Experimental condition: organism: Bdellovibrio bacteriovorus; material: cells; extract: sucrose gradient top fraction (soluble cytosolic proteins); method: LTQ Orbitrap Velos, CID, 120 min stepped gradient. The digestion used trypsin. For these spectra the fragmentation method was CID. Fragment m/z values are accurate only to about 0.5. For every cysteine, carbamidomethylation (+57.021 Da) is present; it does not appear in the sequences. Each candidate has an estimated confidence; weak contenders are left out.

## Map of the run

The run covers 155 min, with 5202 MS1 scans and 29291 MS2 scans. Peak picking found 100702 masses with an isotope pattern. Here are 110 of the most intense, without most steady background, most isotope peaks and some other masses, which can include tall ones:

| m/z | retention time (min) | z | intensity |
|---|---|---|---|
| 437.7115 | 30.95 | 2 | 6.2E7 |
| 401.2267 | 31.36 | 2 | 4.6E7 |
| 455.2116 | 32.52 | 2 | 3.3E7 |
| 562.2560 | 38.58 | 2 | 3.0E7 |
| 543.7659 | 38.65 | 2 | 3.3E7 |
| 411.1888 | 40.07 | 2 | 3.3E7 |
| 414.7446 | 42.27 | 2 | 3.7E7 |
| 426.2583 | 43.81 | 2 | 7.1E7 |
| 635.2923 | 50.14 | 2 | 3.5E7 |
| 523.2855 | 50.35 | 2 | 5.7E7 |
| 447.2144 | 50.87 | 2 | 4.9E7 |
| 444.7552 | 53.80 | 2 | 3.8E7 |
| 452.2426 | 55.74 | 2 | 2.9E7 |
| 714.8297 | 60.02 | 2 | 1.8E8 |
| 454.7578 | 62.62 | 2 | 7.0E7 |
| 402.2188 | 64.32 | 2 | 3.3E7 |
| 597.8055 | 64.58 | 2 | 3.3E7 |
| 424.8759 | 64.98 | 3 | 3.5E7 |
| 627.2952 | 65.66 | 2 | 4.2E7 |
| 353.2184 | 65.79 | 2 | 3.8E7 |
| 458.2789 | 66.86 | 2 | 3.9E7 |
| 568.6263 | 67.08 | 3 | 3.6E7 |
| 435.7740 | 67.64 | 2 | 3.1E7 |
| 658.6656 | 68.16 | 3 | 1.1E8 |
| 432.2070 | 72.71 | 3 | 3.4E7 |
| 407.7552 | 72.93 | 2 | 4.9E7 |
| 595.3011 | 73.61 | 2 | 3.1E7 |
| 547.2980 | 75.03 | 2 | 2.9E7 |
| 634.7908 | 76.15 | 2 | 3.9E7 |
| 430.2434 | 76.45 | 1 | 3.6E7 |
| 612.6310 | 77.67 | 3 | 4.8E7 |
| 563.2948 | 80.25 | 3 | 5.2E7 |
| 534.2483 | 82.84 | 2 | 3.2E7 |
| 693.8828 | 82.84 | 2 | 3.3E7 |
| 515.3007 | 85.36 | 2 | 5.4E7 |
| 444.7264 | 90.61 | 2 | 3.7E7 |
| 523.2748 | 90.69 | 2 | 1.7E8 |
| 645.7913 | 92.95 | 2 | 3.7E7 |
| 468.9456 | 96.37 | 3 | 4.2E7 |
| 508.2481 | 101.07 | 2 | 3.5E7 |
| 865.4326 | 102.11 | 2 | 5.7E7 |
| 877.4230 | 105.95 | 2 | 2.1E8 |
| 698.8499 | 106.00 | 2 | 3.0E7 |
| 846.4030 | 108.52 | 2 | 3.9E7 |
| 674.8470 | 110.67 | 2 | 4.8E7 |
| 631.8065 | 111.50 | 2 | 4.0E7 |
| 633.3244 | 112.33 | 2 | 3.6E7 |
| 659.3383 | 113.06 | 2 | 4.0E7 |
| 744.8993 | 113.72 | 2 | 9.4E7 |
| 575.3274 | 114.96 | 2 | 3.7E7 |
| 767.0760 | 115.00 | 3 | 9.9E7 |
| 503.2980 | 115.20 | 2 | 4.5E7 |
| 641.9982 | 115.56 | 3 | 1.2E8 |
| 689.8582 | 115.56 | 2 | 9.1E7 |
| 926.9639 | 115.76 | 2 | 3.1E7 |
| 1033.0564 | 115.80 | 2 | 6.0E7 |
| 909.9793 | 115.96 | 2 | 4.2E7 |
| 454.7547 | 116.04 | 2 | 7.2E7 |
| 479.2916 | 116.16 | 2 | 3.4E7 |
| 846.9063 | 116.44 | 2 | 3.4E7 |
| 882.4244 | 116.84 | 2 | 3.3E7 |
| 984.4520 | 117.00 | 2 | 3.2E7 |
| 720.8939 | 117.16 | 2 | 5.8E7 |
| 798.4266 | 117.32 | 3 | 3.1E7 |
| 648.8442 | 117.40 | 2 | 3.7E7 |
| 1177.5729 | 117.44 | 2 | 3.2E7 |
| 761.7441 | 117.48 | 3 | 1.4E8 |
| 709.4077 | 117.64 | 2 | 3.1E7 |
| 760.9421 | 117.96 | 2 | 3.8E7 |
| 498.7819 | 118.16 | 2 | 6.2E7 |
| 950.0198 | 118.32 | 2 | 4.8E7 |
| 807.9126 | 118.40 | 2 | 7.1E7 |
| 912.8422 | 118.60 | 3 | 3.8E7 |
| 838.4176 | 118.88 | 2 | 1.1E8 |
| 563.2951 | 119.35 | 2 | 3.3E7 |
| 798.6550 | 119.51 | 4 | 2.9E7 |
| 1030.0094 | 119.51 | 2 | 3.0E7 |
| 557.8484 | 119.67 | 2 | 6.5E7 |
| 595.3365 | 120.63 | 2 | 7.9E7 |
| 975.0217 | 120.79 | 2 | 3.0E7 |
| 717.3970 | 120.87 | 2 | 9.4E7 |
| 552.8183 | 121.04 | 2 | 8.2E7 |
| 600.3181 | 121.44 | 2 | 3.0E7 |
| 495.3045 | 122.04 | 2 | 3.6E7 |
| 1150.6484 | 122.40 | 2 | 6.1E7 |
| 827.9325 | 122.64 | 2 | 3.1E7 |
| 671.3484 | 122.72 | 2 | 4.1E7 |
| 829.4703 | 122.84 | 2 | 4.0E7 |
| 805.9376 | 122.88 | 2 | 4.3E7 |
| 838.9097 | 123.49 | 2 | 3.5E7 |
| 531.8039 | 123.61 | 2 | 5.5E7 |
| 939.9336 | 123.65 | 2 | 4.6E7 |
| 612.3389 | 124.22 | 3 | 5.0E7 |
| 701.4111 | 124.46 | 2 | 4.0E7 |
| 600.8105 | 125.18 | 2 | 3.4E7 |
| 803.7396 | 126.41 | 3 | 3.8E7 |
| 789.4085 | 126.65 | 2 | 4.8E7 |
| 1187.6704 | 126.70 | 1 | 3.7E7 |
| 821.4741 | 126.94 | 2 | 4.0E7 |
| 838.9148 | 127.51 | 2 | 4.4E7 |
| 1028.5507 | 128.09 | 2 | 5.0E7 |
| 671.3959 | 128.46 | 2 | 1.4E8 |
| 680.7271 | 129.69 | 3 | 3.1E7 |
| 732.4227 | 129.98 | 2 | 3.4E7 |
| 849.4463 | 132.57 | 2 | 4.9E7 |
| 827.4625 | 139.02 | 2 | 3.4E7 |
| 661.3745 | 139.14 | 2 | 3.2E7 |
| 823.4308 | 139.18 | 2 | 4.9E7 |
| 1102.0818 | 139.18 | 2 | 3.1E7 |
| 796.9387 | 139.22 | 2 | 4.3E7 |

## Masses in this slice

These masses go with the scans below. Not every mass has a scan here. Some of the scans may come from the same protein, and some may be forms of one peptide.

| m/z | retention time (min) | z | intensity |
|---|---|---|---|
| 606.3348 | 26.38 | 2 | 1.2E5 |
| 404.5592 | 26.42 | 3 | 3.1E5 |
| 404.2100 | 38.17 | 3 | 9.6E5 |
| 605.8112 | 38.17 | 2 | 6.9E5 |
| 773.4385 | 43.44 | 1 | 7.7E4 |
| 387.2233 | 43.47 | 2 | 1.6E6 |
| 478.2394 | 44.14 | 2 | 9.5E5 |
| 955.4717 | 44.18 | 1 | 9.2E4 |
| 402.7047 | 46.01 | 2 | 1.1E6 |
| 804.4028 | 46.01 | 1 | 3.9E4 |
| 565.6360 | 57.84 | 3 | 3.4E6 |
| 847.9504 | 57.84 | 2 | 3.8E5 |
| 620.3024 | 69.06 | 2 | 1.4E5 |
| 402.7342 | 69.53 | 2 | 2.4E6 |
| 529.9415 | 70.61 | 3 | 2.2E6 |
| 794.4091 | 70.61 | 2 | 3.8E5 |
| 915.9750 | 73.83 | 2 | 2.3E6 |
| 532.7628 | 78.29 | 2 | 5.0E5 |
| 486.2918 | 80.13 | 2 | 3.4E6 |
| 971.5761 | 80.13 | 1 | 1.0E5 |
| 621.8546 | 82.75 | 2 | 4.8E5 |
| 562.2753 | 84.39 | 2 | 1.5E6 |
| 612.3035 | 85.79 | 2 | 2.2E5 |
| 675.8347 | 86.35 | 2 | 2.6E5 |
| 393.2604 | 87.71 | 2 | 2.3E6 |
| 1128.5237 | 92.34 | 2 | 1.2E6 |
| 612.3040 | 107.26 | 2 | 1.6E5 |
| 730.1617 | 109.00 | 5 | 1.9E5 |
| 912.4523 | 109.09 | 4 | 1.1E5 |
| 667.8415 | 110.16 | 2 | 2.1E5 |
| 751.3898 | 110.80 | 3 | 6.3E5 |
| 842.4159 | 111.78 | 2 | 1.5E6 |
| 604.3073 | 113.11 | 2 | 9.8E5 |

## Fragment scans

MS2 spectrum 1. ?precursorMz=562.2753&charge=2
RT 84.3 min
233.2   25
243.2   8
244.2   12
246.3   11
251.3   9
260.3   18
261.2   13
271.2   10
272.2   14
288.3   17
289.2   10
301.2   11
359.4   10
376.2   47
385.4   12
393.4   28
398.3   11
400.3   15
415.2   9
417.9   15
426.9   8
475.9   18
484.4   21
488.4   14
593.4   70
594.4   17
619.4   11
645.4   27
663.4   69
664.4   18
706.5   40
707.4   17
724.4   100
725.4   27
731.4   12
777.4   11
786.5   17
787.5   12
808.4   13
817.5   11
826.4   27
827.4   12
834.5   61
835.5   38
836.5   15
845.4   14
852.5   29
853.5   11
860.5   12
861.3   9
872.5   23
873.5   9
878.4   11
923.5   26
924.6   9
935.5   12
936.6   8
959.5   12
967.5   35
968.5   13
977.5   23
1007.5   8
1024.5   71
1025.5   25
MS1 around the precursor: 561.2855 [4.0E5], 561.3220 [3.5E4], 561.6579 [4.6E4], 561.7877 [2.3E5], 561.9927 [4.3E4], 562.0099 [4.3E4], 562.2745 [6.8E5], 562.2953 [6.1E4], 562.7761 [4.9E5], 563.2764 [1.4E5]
Fragment matches: y6 at 724.4 | y9 at 1024.5 | y5 at 593.4 | y3-NH3 at 376.2 | y8 at 967.5 | y7 at 852.5 | y3 at 393.4 | y6 M+1 at 725.4 | y9 M+1 at 1025.5 | b9 at 977.5 | y8²⁺ at 484.4 | y5 M+1 at 594.4 | b4 at 400.3 | b3 at 272.2 | y8 M+1 at 968.5 | b9-H2O at 959.5 | b8-H2O at 860.5 | b7 at 731.4 | a3 at 244.2 | y7 M+1 at 853.5 | y2 at 246.3 | b8 at 878.4 | y9-NH3 at 1007.5 | y7²⁺ at 426.9
Suggested sequence: VGDQMEAFVK
Reliability: confident
Source protein: Translation initiation factor IF-2 (infB, Q6MMS6)

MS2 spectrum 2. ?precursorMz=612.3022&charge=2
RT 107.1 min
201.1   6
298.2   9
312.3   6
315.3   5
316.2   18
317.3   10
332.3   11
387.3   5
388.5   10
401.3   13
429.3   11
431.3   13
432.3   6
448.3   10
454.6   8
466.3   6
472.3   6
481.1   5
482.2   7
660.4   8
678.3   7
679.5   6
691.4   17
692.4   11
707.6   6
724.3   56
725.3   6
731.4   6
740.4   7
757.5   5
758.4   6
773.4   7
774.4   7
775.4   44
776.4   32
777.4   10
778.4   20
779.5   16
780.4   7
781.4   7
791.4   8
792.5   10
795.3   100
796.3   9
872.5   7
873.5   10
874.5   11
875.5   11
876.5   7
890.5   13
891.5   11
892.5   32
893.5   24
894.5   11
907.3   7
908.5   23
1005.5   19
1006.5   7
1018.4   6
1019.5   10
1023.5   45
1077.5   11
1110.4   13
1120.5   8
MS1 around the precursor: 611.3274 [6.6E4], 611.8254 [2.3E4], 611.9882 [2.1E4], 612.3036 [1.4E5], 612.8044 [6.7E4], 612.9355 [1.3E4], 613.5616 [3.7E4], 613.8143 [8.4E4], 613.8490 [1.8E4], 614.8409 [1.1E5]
Fragment matches: y7 at 795.3 | y6 at 724.3 | y9 at 1023.5 | y8 at 908.5 | y9-H2O at 1005.5 | b3 at 316.2 | y8-H2O at 890.5 | a4 at 401.3 | y10 at 1110.4 | y4-NH3 at 431.3 | b4 at 429.3 | b10 at 1077.5 | y4 at 448.3 | y7 M+1 at 796.3 | b3-H2O at 298.2 | b8 at 907.3 | b5-H2O at 482.2 | a5 at 472.3 | b2 at 201.1 | b7-H2O at 758.4 | y6 M+1 at 725.3
Suggested sequence: LSDLAM[+15.9949]EMGLK
Reliability: confident
Source protein: Translation initiation factor IF-2 (infB, Q6MMS6)

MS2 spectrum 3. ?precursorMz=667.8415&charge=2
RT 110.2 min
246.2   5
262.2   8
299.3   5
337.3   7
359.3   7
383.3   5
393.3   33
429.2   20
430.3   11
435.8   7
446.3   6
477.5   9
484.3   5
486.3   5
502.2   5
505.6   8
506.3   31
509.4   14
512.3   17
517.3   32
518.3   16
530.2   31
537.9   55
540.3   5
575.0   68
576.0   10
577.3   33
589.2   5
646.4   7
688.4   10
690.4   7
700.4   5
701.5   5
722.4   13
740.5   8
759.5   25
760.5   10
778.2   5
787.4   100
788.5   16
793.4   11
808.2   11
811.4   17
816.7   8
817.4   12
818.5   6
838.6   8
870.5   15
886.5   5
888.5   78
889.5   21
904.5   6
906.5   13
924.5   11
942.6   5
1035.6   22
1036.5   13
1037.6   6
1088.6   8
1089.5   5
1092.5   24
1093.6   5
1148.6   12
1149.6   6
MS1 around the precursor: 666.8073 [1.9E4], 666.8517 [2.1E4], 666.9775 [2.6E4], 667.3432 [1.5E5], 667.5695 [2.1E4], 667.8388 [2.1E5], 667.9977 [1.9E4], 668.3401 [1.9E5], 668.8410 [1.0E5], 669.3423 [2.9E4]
Fragment matches: y7 at 787.4 | y8 at 888.5 | y3 at 393.3 | y5 at 577.3 | y4 at 506.3 | b5-H2O at 530.2 | y10 at 1092.5 | y9 at 1035.6 | y8 M+1 at 889.5 | b4-H2O at 429.2 | b8-H2O at 811.4 | y7 M+1 at 788.5 | y8-H2O at 870.5 | y9-H2O²⁺ at 509.4 | y9 M+1 at 1036.5 | b9-H2O at 924.5 | b7-H2O at 740.5 | y2 at 262.2 | y6 at 690.4 | y10 M+1 at 1093.6 | b9 at 942.6
Suggested sequence: EIGM[+15.9949]TPLALMDK
Reliability: fairly confident
Source protein: Translation initiation factor IF-2 (infB, Q6MMS6)

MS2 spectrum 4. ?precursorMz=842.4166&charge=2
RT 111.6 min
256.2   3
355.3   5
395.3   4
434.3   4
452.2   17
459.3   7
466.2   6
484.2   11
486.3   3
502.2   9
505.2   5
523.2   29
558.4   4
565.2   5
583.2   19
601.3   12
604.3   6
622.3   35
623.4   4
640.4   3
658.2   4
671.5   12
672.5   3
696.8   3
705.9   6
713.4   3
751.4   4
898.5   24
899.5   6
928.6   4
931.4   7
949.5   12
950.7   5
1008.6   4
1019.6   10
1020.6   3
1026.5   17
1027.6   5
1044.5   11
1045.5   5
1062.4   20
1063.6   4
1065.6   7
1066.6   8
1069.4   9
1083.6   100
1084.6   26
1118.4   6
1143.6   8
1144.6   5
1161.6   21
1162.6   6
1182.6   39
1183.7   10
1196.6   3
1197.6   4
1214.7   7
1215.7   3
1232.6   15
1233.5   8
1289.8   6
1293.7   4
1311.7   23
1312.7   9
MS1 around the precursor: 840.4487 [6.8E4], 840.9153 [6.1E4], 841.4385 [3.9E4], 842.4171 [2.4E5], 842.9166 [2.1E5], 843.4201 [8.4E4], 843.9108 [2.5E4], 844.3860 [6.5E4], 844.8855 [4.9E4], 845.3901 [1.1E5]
Fragment matches: y10 at 1083.6 | y11 at 1182.6 | y6 at 622.3 | y5 at 523.2 | y10 M+1 at 1084.6 | y8 at 898.5 | y12 at 1311.7 | b11 at 1161.6 | b10 at 1062.4 | b6-H2O at 583.2 | y9 at 1026.5 | y4 at 452.2 | b12 at 1232.6 | b9 at 949.5 | b6 at 601.3 | b10-H2O at 1044.5 | b5-H2O at 484.2 | y11 M+1 at 1183.7 | y12 M+1 at 1312.7 | b5 at 502.2 | b11-H2O at 1143.6 | b12 M+1 at 1233.5 | y10-NH3 at 1066.6 | b9-H2O at 931.4 | y10-H2O at 1065.6 | b12-H2O at 1214.7 | b11 M+1 at 1162.6 | b13 at 1289.8 | y13²⁺ at 705.9 | y8 M+1 at 899.5 | y6-H2O at 604.3 | y5-H2O at 505.2 | y9 M+1 at 1027.6 | b4-H2O at 355.3 | y3 at 395.3 | b10 M+1 at 1063.6 | y6 M+1 at 623.4 | y12-H2O at 1293.7 | y9-H2O at 1008.6 | b7 at 658.2 | b12-H2O M+1 at 1215.7 | b3-H2O at 256.2 | b7-H2O at 640.4
Suggested sequence: DGTVEVGQYIVAGTM[+15.9949]K
Reliability: confident
Source protein: Translation initiation factor IF-2 (infB, Q6MMS6)

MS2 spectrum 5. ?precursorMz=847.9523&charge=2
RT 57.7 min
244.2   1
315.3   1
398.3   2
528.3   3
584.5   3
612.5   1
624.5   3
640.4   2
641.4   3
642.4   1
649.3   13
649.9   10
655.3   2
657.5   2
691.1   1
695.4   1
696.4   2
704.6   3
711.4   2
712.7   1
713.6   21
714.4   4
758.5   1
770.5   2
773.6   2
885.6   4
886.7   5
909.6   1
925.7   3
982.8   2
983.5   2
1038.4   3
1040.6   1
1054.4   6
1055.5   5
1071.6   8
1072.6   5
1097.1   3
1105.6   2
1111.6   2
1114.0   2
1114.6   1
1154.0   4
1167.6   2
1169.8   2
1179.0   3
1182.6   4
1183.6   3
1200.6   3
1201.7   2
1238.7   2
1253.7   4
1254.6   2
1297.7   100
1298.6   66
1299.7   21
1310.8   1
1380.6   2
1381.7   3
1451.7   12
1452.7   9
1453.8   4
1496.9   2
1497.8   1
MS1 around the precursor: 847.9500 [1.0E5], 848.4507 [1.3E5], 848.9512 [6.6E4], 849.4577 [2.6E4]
Fragment matches: y13 at 1297.7 | y13 M+1 at 1298.6 | y14²⁺ at 713.6 | y13²⁺ at 649.3 | b15 at 1451.7 | b15 M+1 at 1452.7 | y11 at 1071.6 | y11-NH3 at 1054.4 | y11 M+1 at 1072.6 | y11-NH3 M+1 at 1055.5 | y12-H2O at 1182.6 | y12 at 1200.6 | b6 at 624.5 | y6 at 528.3 | b11²⁺ at 584.5 | b10 at 1038.4 | b14 at 1380.6 | b4 at 398.3 | y12 M+1 at 1201.7 | b11 at 1167.6 | b12 at 1238.7 | y3 at 315.3 | y2 at 244.2
Suggested sequence: VVAKPEGEVEEAAAAPK
Reliability: confident
Source protein: Translation initiation factor IF-2 (infB, Q6MMS6)

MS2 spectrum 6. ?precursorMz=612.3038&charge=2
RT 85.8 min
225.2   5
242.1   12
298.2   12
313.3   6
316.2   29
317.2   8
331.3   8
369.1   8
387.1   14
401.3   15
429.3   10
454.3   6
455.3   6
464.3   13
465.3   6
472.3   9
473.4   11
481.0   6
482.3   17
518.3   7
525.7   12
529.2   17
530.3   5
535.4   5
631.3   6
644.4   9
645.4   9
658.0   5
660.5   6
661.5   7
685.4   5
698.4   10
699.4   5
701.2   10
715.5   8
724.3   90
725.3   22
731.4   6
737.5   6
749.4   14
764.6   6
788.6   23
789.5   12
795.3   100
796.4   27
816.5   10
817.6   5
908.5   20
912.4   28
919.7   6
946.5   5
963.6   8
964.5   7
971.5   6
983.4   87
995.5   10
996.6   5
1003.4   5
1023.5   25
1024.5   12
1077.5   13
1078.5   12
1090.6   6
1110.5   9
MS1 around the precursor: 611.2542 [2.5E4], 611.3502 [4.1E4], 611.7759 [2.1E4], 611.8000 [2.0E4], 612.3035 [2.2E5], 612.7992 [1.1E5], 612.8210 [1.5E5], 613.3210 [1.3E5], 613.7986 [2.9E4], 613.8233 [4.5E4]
Same precursor as scan 2, but 21 min earlier. A modification may sit on another residue here, which would move the fragments between the two sites. The peaks in common include scan 2's b3, b4, b10, y6, y7, y8, y9 and y10.
Fragment matches: y7 at 795.3 | y6 at 724.3 | b3 at 316.2 | y7 M+1 at 796.4 | y9 at 1023.5 | y6 M+1 at 725.3 | y8 at 908.5 | b5-H2O at 482.3 | a4 at 401.3 | y4 at 464.3 | b10 at 1077.5 | b3-H2O at 298.2 | y9 M+1 at 1024.5 | y2-H2O at 242.1 | b4 at 429.3 | y10 at 1110.5 | a5 at 472.3 | y3 at 317.2 | b6 at 631.3 | y4 M+1 at 465.3 | b9-H2O at 946.5
Suggested sequence: LSDLAMEM[+15.9949]GLK
Reliability: fairly confident
Source protein: Translation initiation factor IF-2 (infB, Q6MMS6)

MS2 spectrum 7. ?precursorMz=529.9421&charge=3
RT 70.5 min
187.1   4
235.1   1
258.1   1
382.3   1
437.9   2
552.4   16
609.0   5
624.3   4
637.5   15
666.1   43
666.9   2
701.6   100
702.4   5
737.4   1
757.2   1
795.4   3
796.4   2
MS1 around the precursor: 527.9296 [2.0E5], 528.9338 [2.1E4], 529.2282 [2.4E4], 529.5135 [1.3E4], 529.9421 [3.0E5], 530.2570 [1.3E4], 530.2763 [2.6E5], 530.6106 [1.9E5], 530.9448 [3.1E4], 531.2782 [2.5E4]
Fragment matches: y14²⁺ at 701.6 | y13²⁺ at 666.1 | y10²⁺ at 552.4 | y12²⁺ at 637.5 | y11²⁺ at 609.0 | y6 at 624.3 | b2 at 187.1 | y8²⁺ at 437.9 | b3 at 258.1 | y7 at 737.4
Suggested sequence: GEAGGITQHIGAYSVK
Reliability: confident
Source protein: Translation initiation factor IF-2 (infB, Q6MMS6)

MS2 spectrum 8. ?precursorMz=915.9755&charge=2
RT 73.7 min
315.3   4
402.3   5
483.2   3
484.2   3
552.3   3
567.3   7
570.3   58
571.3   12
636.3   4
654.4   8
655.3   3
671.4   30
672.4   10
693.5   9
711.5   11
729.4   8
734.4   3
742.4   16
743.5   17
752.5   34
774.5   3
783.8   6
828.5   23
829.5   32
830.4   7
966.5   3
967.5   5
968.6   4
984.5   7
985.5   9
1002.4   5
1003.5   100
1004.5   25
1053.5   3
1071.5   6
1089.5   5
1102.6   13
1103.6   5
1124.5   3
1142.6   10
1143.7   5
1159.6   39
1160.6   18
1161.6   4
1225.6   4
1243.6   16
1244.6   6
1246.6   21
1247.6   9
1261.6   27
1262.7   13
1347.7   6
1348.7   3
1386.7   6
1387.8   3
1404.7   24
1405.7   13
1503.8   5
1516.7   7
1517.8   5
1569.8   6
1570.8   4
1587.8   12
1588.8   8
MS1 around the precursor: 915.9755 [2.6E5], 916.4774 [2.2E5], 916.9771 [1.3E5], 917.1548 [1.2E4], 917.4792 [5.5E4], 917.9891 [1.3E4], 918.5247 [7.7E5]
Fragment matches: y11 at 1003.5 | y6 at 570.3 | y13 at 1159.6 | y17²⁺ at 752.5 | y9 at 829.5 | y7 at 671.4 | b14 at 1261.6 | y11 M+1 at 1004.5 | y16 at 1404.7 | b9 at 828.5 | y14 at 1246.6 | y17-H2O²⁺ at 743.5 | y8 at 742.4 | b14-H2O at 1243.6 | y12 at 1102.6 | y16 M+1 at 1405.7 | b14 M+1 at 1262.7 | b18 at 1587.8 | y6 M+1 at 571.3 | b8-H2O at 711.5 | b13-H2O or y13-NH3 at 1142.6 | b7 at 672.4 | y14 M+1 at 1247.6 | y11-H2O at 985.5 | b18 M+1 at 1588.8 | b7-H2O or y7-NH3 at 654.4 | b8 at 729.4 | b17 at 1516.7 | b6-H2O at 567.3 | y9 M+1 at 830.4 | b11-H2O at 984.5 | b12-H2O at 1071.5 | y15 at 1347.7 | y16-H2O at 1386.7 | b18-H2O at 1569.8 | y17 at 1503.8 | b11 at 1002.4 | y4 at 402.3 | b12 at 1089.5 | y12 M+1 at 1103.6 | b17 M+1 at 1517.8 | y3 at 315.3 | y6-H2O at 552.3 | y15 M+1 at 1348.7
Suggested sequence: EVVVGTSGVSSSATPASAPK
Reliability: confident
Source protein: Translation initiation factor IF-2 (infB, Q6MMS6)

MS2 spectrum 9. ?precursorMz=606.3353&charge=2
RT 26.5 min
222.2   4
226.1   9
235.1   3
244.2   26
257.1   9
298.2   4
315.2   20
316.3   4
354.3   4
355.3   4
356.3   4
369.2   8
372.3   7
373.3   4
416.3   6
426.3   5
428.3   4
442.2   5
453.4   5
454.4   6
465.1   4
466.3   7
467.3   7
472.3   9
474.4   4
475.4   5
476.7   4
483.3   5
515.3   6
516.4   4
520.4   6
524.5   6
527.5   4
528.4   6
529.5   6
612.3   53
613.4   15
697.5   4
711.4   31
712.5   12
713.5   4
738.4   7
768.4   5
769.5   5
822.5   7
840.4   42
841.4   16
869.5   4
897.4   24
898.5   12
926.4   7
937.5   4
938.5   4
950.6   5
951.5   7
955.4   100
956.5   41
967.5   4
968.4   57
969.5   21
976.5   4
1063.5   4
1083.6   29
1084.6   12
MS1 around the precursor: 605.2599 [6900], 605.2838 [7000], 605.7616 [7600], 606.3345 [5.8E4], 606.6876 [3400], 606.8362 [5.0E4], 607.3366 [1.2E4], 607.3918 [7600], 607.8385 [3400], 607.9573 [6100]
Fragment matches: y9 at 955.4 | b9 at 968.4 | y6 at 612.3 | y8 at 840.4 | y9 M+1 at 956.5 | y7 at 711.4 | y10 at 1083.6 | y2 at 244.2 | b8 at 897.4 | b9 M+1 at 969.5 | y3 at 315.2 | y8 M+1 at 841.4 | y6 M+1 at 613.4 | y10 M+1 at 1084.6 | y7 M+1 at 712.5 | b8 M+1 at 898.5 | y2-H2O at 226.1 | b2 at 257.1 | b3 at 372.3 | y8-H2O at 822.5 | b9-NH3 at 951.5 | y5 at 515.3 | b4-H2O at 483.3 | y4-H2O at 426.3 | b7 at 768.4 | b6 at 697.5 | b3-H2O at 354.3 | y9-NH3 at 938.5 | y9-H2O at 937.5
Suggested sequence: KKDEVPAEAPK
Reliability: confident
Source protein: Translation initiation factor IF-2 (infB, Q6MMS6)

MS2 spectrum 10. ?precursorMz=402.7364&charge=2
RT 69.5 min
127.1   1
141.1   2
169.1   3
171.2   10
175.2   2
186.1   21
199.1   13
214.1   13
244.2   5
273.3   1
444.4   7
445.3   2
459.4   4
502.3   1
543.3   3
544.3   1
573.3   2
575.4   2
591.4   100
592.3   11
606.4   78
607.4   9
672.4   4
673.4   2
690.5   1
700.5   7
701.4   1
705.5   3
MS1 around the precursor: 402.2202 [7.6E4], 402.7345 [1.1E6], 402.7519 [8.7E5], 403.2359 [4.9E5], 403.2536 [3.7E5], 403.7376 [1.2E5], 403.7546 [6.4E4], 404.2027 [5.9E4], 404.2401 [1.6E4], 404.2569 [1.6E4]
Fragment matches: y5 at 591.4 | a2 at 186.1 | b2 at 214.1 | y5 M+1 at 592.3 | y2 at 244.2 | y6-H2O at 672.4 | b5-H2O at 543.3
Suggested sequence: NVFTVPK
Reliability: fairly confident
Source protein: Translation initiation factor IF-2 (infB, Q6MMS6)

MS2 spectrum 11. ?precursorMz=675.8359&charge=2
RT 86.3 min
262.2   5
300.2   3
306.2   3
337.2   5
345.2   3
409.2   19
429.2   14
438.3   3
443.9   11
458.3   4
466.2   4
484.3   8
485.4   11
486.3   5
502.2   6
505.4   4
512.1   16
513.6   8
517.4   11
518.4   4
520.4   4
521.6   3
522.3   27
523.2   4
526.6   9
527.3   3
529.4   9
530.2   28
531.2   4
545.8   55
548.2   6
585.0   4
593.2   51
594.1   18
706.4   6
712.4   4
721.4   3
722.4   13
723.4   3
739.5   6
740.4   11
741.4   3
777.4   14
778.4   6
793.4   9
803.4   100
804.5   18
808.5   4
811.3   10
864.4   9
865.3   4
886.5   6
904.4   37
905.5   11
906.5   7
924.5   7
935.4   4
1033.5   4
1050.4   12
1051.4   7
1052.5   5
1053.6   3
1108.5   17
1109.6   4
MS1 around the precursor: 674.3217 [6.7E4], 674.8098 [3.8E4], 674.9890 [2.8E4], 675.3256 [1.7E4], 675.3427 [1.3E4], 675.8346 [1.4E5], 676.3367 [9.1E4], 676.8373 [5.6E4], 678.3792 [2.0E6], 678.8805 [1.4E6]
Compared with scan 3, the neutral mass is about 15.99 Da heavier. Recurring here: that scan's y2. Moved by the same mass: that scan's y3 to 409.2, y4 to 522.3, y5 to 593.2, y6 to 706.4, y7 to 803.4.
Fragment matches: y7 at 803.4 | y10-H2O²⁺ at 545.8 | y5 at 593.2 | y8 at 904.4 | b5-H2O at 530.2 | y4 at 522.3 | y3 at 409.2 | y7 M+1 at 804.5 | y5 M+1 at 594.1 | y10 at 1108.5 | b4-H2O at 429.2 | y8 M+1 at 905.5 | b7-H2O at 740.4 | y8-H2O²⁺ at 443.9 | y9-H2O²⁺ at 517.4 | b8-H2O at 811.3 | b9-H2O at 924.5 | y6 at 706.4 | b5 at 548.2 | y8-H2O at 886.5 | y2 at 262.2 | y4 M+1 at 523.2 | y10 M+1 at 1109.6 | y9-H2O at 1033.5 | b3 at 300.2 | b7-H2O M+1 at 741.4
Suggested sequence: EIGM[+15.9949]TPLALM[+15.9949]DK
Reliability: confident
Source protein: Translation initiation factor IF-2 (infB, Q6MMS6)

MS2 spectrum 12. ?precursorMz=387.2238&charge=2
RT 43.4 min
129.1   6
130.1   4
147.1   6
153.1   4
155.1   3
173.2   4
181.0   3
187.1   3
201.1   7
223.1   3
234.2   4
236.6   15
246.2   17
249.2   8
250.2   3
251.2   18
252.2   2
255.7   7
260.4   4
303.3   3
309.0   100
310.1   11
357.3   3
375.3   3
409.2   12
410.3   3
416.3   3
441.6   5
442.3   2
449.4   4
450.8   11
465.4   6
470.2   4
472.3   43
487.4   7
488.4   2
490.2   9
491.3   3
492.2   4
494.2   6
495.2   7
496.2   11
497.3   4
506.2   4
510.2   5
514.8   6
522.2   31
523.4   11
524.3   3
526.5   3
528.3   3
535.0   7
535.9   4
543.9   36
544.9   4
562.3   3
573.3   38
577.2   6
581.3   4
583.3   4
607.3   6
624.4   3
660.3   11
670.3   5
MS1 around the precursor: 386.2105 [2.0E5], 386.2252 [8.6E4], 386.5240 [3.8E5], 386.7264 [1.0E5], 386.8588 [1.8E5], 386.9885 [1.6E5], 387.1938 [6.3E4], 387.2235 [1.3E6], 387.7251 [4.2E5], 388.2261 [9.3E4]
Fragment matches: y4 at 472.3 | y5 at 573.3 | y2 at 246.2 | y4²⁺ at 236.6 | y6 at 660.3 | b2 at 201.1 | y1 at 147.1 | y1-H2O at 129.1 | y3 at 375.3 | b5 at 528.3
Suggested sequence: LSTPEVK
Reliability: confident
Source protein: Translation initiation factor IF-2 (infB, Q6MMS6)

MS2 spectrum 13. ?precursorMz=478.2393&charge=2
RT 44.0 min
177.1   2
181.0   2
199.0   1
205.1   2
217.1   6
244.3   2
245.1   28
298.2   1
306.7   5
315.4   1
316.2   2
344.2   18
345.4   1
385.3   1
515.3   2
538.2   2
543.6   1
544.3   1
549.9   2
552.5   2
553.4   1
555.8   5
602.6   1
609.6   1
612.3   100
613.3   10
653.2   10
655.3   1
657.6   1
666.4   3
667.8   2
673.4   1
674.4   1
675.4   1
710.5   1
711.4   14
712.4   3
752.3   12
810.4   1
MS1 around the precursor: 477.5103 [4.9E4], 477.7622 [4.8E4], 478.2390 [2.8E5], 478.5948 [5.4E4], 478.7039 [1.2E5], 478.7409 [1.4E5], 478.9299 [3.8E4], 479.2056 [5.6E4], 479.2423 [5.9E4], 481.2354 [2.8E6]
Against scan 9, the neutral mass is about 256.19 Da lighter. Recurring here: that scan's y6 and y7. Moved by the same mass: that scan's b9 to 712.4 (b7 here).
Fragment matches: y6 at 612.3 | b2 at 245.1 | b3 at 344.2 | y7 at 711.4 | y6 M+1 at 613.3 | a2 at 217.1 | y6²⁺ at 306.7 | b7 at 712.4 | a3 at 316.2
Suggested sequence: DEVPAEAPK
Reliability: confident
Source protein: Translation initiation factor IF-2 (infB, Q6MMS6)

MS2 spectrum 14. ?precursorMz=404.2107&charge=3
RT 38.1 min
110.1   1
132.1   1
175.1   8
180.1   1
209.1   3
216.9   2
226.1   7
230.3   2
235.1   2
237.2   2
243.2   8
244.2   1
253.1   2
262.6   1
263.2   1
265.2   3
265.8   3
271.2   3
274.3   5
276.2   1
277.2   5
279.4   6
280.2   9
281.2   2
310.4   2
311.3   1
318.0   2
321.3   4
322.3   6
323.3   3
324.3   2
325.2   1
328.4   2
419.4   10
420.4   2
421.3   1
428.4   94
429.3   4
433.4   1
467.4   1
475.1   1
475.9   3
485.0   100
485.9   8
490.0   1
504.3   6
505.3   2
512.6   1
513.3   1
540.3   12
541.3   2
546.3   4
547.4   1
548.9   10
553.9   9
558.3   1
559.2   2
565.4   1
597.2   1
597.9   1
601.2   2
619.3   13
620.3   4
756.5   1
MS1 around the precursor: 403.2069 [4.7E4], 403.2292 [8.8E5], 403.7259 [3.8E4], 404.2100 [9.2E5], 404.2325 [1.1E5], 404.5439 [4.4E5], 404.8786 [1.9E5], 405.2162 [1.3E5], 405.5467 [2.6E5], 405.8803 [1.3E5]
Fragment matches: y8²⁺ at 485.0 | y7²⁺ at 428.4 | y5 at 619.3 | y9²⁺ at 548.9 | y7-H2O³⁺ or y7-NH3³⁺ at 280.2 | b2 at 243.2 | y1 at 175.1 | b2-NH3 at 226.1 | y4 at 504.3 | y2 at 274.3 | y5 M+1 at 620.3 | y5²⁺ at 310.4 | y4 M+1 at 505.3
Suggested sequence: NQLVHDETVR
Reliability: fairly confident
Source protein: histidine kinase (cheA, Q6MHS1)

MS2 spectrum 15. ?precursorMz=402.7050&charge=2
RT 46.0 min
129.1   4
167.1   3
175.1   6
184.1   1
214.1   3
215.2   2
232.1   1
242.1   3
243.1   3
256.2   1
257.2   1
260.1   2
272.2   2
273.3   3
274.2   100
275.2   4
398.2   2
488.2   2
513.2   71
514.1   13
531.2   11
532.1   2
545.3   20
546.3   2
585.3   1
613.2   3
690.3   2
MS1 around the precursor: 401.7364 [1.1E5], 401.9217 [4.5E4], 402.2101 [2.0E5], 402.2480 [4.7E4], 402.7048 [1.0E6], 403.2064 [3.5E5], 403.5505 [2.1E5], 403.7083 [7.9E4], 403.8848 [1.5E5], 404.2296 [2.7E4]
Fragment matches: y2 at 274.2 | b5-H2O at 513.2 | y5 at 545.3 | b5 at 531.2 | y1 at 175.1 | b2-NH3 at 243.1 | y5²⁺ at 273.3 | b6-NH3 at 613.2 | b2-H2O at 242.1 | y5 M+1 at 546.3 | b2 at 260.1 | b4-H2O at 398.2 | b5 M+1 at 532.1 | a2 at 232.1
Suggested sequence: QMGVDVR
Reliability: confident
Source protein: Translation initiation factor IF-2 (infB, Q6MMS6)

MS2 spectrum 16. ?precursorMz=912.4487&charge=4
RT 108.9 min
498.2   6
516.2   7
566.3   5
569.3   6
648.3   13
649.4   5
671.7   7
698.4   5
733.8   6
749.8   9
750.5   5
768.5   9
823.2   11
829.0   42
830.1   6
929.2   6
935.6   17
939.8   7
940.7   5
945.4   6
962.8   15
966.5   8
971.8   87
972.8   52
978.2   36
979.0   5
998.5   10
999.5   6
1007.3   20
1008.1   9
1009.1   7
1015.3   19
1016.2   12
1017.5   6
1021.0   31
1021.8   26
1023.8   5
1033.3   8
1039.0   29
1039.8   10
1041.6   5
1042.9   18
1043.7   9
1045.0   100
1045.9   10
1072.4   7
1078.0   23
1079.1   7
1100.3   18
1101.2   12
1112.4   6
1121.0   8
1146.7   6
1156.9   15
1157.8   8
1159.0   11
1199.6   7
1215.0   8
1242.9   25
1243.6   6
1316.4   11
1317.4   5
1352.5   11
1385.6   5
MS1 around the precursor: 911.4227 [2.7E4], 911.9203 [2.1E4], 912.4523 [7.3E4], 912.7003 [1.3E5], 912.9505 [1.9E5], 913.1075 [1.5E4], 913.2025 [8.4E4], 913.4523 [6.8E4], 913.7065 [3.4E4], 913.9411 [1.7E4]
Fragment matches: y30³⁺ at 1045.0 | y18²⁺ at 971.8 | y24³⁺ at 829.0 | y28³⁺ at 978.2 | y29³⁺ at 1021.0 | y24²⁺ at 1242.9 | y19²⁺ at 1007.3 | y20²⁺ at 1042.9 | y21²⁺ at 1100.3 | y22²⁺ at 1156.9 | y18³⁺ or y12²⁺ at 648.3 | y25²⁺ at 1316.4 | y33³⁺ at 1159.0 | b5 at 516.2 | b9 at 945.4 | b6-H2O at 569.3 | b7-H2O at 698.4
Suggested sequence: TADEVAEQTAFGDLDAAPVTRPPVVTVM[+15.9949]GHVDHGK
Reliability: confident
Source protein: Translation initiation factor IF-2 (infB, Q6MMS6)

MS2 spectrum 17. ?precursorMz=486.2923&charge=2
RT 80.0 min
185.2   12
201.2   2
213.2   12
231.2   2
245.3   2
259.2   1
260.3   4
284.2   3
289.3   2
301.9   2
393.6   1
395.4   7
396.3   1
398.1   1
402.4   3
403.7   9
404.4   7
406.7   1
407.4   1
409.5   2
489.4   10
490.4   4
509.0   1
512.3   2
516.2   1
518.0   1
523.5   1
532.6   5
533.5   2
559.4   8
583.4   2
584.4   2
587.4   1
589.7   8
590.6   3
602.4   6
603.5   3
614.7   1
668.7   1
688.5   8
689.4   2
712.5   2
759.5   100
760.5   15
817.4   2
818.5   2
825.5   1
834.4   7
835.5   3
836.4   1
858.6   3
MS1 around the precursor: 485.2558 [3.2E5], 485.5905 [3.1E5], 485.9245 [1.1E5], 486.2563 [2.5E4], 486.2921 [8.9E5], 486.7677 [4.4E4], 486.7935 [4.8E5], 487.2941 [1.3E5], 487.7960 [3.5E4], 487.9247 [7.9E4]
Fragment matches: y7 at 759.5 | y7 M+1 at 760.5 | b2 at 213.2 | a2 at 185.2 | y6 at 688.5 | y5 at 559.4 | b4-H2O at 395.4 | y2 at 260.3 | y8 at 858.6 | b3 at 284.2 | y6 M+1 at 689.4 | b4-H2O M+1 at 396.3
Suggested sequence: LVAEVAELK
Reliability: confident
Source protein: Translation initiation factor IF-2 (infB, Q6MMS6)

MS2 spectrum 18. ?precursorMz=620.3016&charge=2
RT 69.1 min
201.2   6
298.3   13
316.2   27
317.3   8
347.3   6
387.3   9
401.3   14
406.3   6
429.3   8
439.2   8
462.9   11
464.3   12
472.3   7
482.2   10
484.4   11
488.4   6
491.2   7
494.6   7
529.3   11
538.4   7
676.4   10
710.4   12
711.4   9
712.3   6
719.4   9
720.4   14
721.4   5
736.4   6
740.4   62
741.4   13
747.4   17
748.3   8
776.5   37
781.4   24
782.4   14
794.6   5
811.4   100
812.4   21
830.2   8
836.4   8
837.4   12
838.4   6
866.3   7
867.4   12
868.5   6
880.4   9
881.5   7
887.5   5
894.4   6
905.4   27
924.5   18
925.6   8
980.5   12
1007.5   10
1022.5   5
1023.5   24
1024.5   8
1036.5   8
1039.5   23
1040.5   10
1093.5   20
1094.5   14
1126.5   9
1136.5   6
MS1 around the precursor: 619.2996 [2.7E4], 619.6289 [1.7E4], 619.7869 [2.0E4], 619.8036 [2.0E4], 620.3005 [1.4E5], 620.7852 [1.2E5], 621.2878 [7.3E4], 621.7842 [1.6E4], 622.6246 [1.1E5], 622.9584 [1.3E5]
Against scan 6, the neutral mass is about 16.00 Da heavier. The peaks in common include scan 6's b3, b4 and y4. Moved by the same mass: scan 6's b10 to 1093.5, y6 to 740.4, y7 to 811.4, y8 to 924.5, y9 to 1039.5.
Fragment matches: y7 at 811.4 | y6 at 740.4 | b7 at 776.5 | b8-H2O at 905.4 | b3 at 316.2 | y9 at 1039.5 | y7 M+1 at 812.4 | b10 at 1093.5 | y8 at 924.5 | b10 M+1 at 1094.5 | a4 at 401.3 | y6 M+1 at 741.4 | b3-H2O at 298.3 | y4 at 464.3 | b9 at 980.5 | y8²⁺ at 462.9 | y9 M+1 at 1040.5 | b5-H2O at 482.2 | y10 at 1126.5 | b4 at 429.3 | y8 M+1 at 925.6 | a5 at 472.3 | y7²⁺ at 406.3 | b2 at 201.2 | y9-NH3 at 1022.5
Suggested sequence: LSDLAM[+15.9949]EM[+15.9949]GLK
Reliability: confident
Source protein: Translation initiation factor IF-2 (infB, Q6MMS6)

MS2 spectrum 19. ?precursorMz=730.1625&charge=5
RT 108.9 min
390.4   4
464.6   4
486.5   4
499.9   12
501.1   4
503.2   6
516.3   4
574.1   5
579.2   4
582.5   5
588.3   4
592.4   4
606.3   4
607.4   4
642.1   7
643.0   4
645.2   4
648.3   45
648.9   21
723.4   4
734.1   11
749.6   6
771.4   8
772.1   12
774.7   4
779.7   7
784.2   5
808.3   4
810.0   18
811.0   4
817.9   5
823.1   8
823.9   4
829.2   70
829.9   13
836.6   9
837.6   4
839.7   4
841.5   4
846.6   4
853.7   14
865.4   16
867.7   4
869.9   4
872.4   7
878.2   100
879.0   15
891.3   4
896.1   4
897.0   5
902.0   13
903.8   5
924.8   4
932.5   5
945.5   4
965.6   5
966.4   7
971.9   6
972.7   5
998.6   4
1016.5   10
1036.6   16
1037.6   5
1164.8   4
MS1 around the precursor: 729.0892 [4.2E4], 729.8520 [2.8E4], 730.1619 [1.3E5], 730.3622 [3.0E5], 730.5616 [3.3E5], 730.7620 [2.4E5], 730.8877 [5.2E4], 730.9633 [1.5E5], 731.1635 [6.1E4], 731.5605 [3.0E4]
Same neutral mass as scan 16, at another charge and at about the same time. Shared peaks include scan 16's b5, b9 and y24³⁺.
Fragment matches: y25³⁺ or y8-H2O at 878.2 | y24³⁺ at 829.2 | y18³⁺ at 648.3 | y23³⁺ at 810.0 | b17²⁺ at 853.7 | b18²⁺ at 902.0 | y21³⁺ at 734.1 | b10 at 1016.5 | b9 at 945.5 | b5 at 516.3
Suggested sequence: TADEVAEQTAFGDLDAAPVTRPPVVTVM[+15.9949]GHVDHGK
Reliability: fairly confident
Source protein: Translation initiation factor IF-2 (infB, Q6MMS6)

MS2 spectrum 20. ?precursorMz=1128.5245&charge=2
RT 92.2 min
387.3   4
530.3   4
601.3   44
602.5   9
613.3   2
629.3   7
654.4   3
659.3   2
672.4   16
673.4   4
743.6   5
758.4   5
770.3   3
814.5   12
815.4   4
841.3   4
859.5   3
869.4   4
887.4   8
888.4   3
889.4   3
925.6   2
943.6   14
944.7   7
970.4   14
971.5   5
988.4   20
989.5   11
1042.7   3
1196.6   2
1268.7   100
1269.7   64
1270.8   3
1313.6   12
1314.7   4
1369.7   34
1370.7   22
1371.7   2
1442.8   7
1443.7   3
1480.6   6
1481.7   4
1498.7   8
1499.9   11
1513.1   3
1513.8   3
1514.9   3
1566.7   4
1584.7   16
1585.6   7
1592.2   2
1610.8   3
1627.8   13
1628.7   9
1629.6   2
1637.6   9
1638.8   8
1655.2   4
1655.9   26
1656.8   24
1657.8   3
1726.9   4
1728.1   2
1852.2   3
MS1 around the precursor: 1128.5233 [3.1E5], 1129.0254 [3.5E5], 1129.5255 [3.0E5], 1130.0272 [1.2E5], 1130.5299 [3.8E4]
Fragment matches: y12 at 1268.7 | y12 M+1 at 1269.7 | y5 at 601.3 | y13 at 1369.7 | b16 at 1655.9 | b16 M+1 at 1656.8 | y13 M+1 at 1370.7 | b9 at 988.4 | b15 at 1584.7 | y6 at 672.4 | b9-H2O at 970.4 | y9 at 943.6 | y15 at 1627.8 | y8 at 814.5 | b12 at 1313.6 | b9 M+1 at 989.5 | y15 M+1 at 1628.7 | b16-H2O at 1637.6 | y5 M+1 at 602.5 | b8 at 887.4 | y14 at 1498.7 | b16-H2O M+1 at 1638.8 | b15 M+1 at 1585.6 | y9 M+1 at 944.7 | b6 at 629.3 | b9-H2O M+1 at 971.5 | b7 at 758.4 | y7 at 743.6 | b12 M+1 at 1314.7 | y8 M+1 at 815.4 | b8-H2O at 869.4 | y3-H2O at 387.3 | y16 at 1726.9 | y6 M+1 at 673.4 | b5 at 530.3 | b15-H2O at 1566.7 | a8 at 859.5 | y10 at 1042.7 | b14 at 1513.8 | y15-NH3 at 1610.8 | b14 M+1 at 1514.9 | b8 M+1 at 888.4 | y6-H2O at 654.4 | y9-H2O at 925.6 | y16 M+1 at 1728.1 | b11-H2O at 1196.6
Suggested sequence: AEAEEVEETPEVEAAAPVEEK
Reliability: confident
Source protein: Translation initiation factor IF-2 (infB, Q6MMS6)

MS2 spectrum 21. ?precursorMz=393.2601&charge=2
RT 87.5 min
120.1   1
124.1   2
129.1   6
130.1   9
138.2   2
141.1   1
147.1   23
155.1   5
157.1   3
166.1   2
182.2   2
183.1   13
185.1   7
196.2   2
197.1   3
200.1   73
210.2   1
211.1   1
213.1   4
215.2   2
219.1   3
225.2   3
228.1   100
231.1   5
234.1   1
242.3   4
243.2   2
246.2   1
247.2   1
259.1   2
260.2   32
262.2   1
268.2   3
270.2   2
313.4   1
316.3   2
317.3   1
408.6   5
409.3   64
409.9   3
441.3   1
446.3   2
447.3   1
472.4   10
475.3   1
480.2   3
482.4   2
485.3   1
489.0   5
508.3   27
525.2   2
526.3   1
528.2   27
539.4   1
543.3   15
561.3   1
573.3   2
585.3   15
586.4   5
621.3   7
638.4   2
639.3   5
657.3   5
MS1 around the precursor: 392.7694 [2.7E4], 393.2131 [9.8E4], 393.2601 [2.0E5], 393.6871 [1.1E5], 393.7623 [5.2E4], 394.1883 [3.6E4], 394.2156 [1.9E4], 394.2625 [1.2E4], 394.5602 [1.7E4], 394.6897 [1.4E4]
Fragment matches: b4-H2O at 409.3 | y2 at 260.2 | b5-H2O at 508.3 | y1 at 147.1 | y5 at 543.3 | y4 at 472.4 | y1-NH3 at 130.1 | b6-H2O at 621.3 | y1-H2O at 129.1 | y2-H2O at 242.3 | b2-H2O at 225.2
Suggested sequence: ELAIVLK
Reliability: doubtful
Source protein: Translation initiation factor IF-2 (infB, Q6MMS6), if the peptide is right

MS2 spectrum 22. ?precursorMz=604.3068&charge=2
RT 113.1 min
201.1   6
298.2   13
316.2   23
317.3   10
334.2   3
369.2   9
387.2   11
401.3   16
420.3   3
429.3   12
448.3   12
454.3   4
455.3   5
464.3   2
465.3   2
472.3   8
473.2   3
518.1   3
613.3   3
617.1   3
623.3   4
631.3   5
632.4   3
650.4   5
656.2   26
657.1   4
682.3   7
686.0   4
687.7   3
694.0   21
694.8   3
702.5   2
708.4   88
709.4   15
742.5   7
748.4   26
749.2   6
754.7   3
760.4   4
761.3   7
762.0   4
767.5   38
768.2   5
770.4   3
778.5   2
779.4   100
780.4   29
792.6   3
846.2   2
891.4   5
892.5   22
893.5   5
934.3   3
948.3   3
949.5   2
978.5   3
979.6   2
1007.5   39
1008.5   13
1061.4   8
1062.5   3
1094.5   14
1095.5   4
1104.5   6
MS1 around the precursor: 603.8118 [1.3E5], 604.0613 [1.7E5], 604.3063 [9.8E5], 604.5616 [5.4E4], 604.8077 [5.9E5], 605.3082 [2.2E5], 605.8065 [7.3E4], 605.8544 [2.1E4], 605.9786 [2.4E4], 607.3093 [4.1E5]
Relative to scan 2, this peptide measures about 15.99 Da lighter. Shared peaks include scan 2's b2, b3, b4 and y4. Shifted by that mass: scan 2's b8 to 891.4, b10 to 1061.4, y6 to 708.4, y7 to 779.4, y8 to 892.5.
Fragment matches: y7 at 779.4 | y6 at 708.4 | y9 at 1007.5 | y7 M+1 at 780.4 | b3 at 316.2 | y8 at 892.5 | a4 at 401.3 | y6 M+1 at 709.4 | y10 at 1094.5 | y9 M+1 at 1008.5 | b3-H2O at 298.2 | y4 at 448.3 | b4 at 429.3 | y3 at 317.3 | a5 at 472.3 | b10 at 1061.4 | b2 at 201.1 | b8 at 891.4 | b6 at 631.3 | y8 M+1 at 893.5 | y10 M+1 at 1095.5 | b7 at 760.4 | b9 at 948.3 | b6-H2O at 613.3 | b10 M+1 at 1062.5
Suggested sequence: LSDLAMEMGLK
Reliability: confident
Source protein: Translation initiation factor IF-2 (infB, Q6MMS6)

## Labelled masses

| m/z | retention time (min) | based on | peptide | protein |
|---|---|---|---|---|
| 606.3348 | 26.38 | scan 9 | KKDEVPAEAPK | infB |
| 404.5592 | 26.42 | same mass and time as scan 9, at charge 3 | KKDEVPAEAPK | infB |
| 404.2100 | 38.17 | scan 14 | NQLVHDETVR | cheA |
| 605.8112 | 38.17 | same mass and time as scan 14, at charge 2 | NQLVHDETVR | cheA |
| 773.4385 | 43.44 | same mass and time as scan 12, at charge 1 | LSTPEVK | infB |
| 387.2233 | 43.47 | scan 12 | LSTPEVK | infB |
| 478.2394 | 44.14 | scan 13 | DEVPAEAPK | infB |
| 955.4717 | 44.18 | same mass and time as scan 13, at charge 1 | DEVPAEAPK | infB |
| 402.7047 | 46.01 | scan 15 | QMGVDVR | infB |
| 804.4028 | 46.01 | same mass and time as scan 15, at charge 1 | QMGVDVR | infB |
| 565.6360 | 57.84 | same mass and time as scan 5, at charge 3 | VVAKPEGEVEEAAAAPK | infB |
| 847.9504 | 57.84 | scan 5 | VVAKPEGEVEEAAAAPK | infB |
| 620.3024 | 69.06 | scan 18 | LSDLAM[+15.9949]EM[+15.9949]GLK | infB |
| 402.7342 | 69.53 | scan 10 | NVFTVPK | infB |
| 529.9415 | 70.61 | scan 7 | GEAGGITQHIGAYSVK | infB |
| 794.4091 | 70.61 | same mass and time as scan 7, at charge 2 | GEAGGITQHIGAYSVK | infB |
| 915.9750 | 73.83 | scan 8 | EVVVGTSGVSSSATPASAPK | infB |
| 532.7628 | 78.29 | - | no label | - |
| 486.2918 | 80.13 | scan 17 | LVAEVAELK | infB |
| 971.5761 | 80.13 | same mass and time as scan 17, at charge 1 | LVAEVAELK | infB |
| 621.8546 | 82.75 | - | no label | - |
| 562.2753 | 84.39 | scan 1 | VGDQMEAFVK | infB |
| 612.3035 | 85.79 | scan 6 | LSDLAMEM[+15.9949]GLK | infB |
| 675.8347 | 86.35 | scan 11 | EIGM[+15.9949]TPLALM[+15.9949]DK | infB |
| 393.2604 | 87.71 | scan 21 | ELAIVLK (only a guess) | infB, if the peptide is right |
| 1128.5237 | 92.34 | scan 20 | AEAEEVEETPEVEAAAPVEEK | infB |
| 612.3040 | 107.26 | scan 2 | LSDLAM[+15.9949]EMGLK | infB |
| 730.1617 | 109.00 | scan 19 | TADEVAEQTAFGDLDAAPVTRPPVVTVM[+15.9949]GHVDHGK | infB |
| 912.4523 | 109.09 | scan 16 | TADEVAEQTAFGDLDAAPVTRPPVVTVM[+15.9949]GHVDHGK | infB |
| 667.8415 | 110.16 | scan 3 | EIGM[+15.9949]TPLALMDK | infB |
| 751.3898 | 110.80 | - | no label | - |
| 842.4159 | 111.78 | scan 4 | DGTVEVGQYIVAGTM[+15.9949]K | infB |
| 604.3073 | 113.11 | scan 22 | LSDLAMEMGLK | infB |

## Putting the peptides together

- Scans 1, 2, 3, 4, 5, 6, 7, 8, 9, 10, 11, 12, 13, 15, 16, 17, 18, 19, 20 and 22: 15 peptides of Translation initiation factor IF-2 (infB, Q6MMS6). These scans cover residues 12-23, 99-109, 112-128, 141-161, 207-226, 397-407, 450-484, 499-514, 631-639, 669-684, 792-798, 841-847, 883-889 and 954-963 of its 975 residues. Scan 21 may belong here too.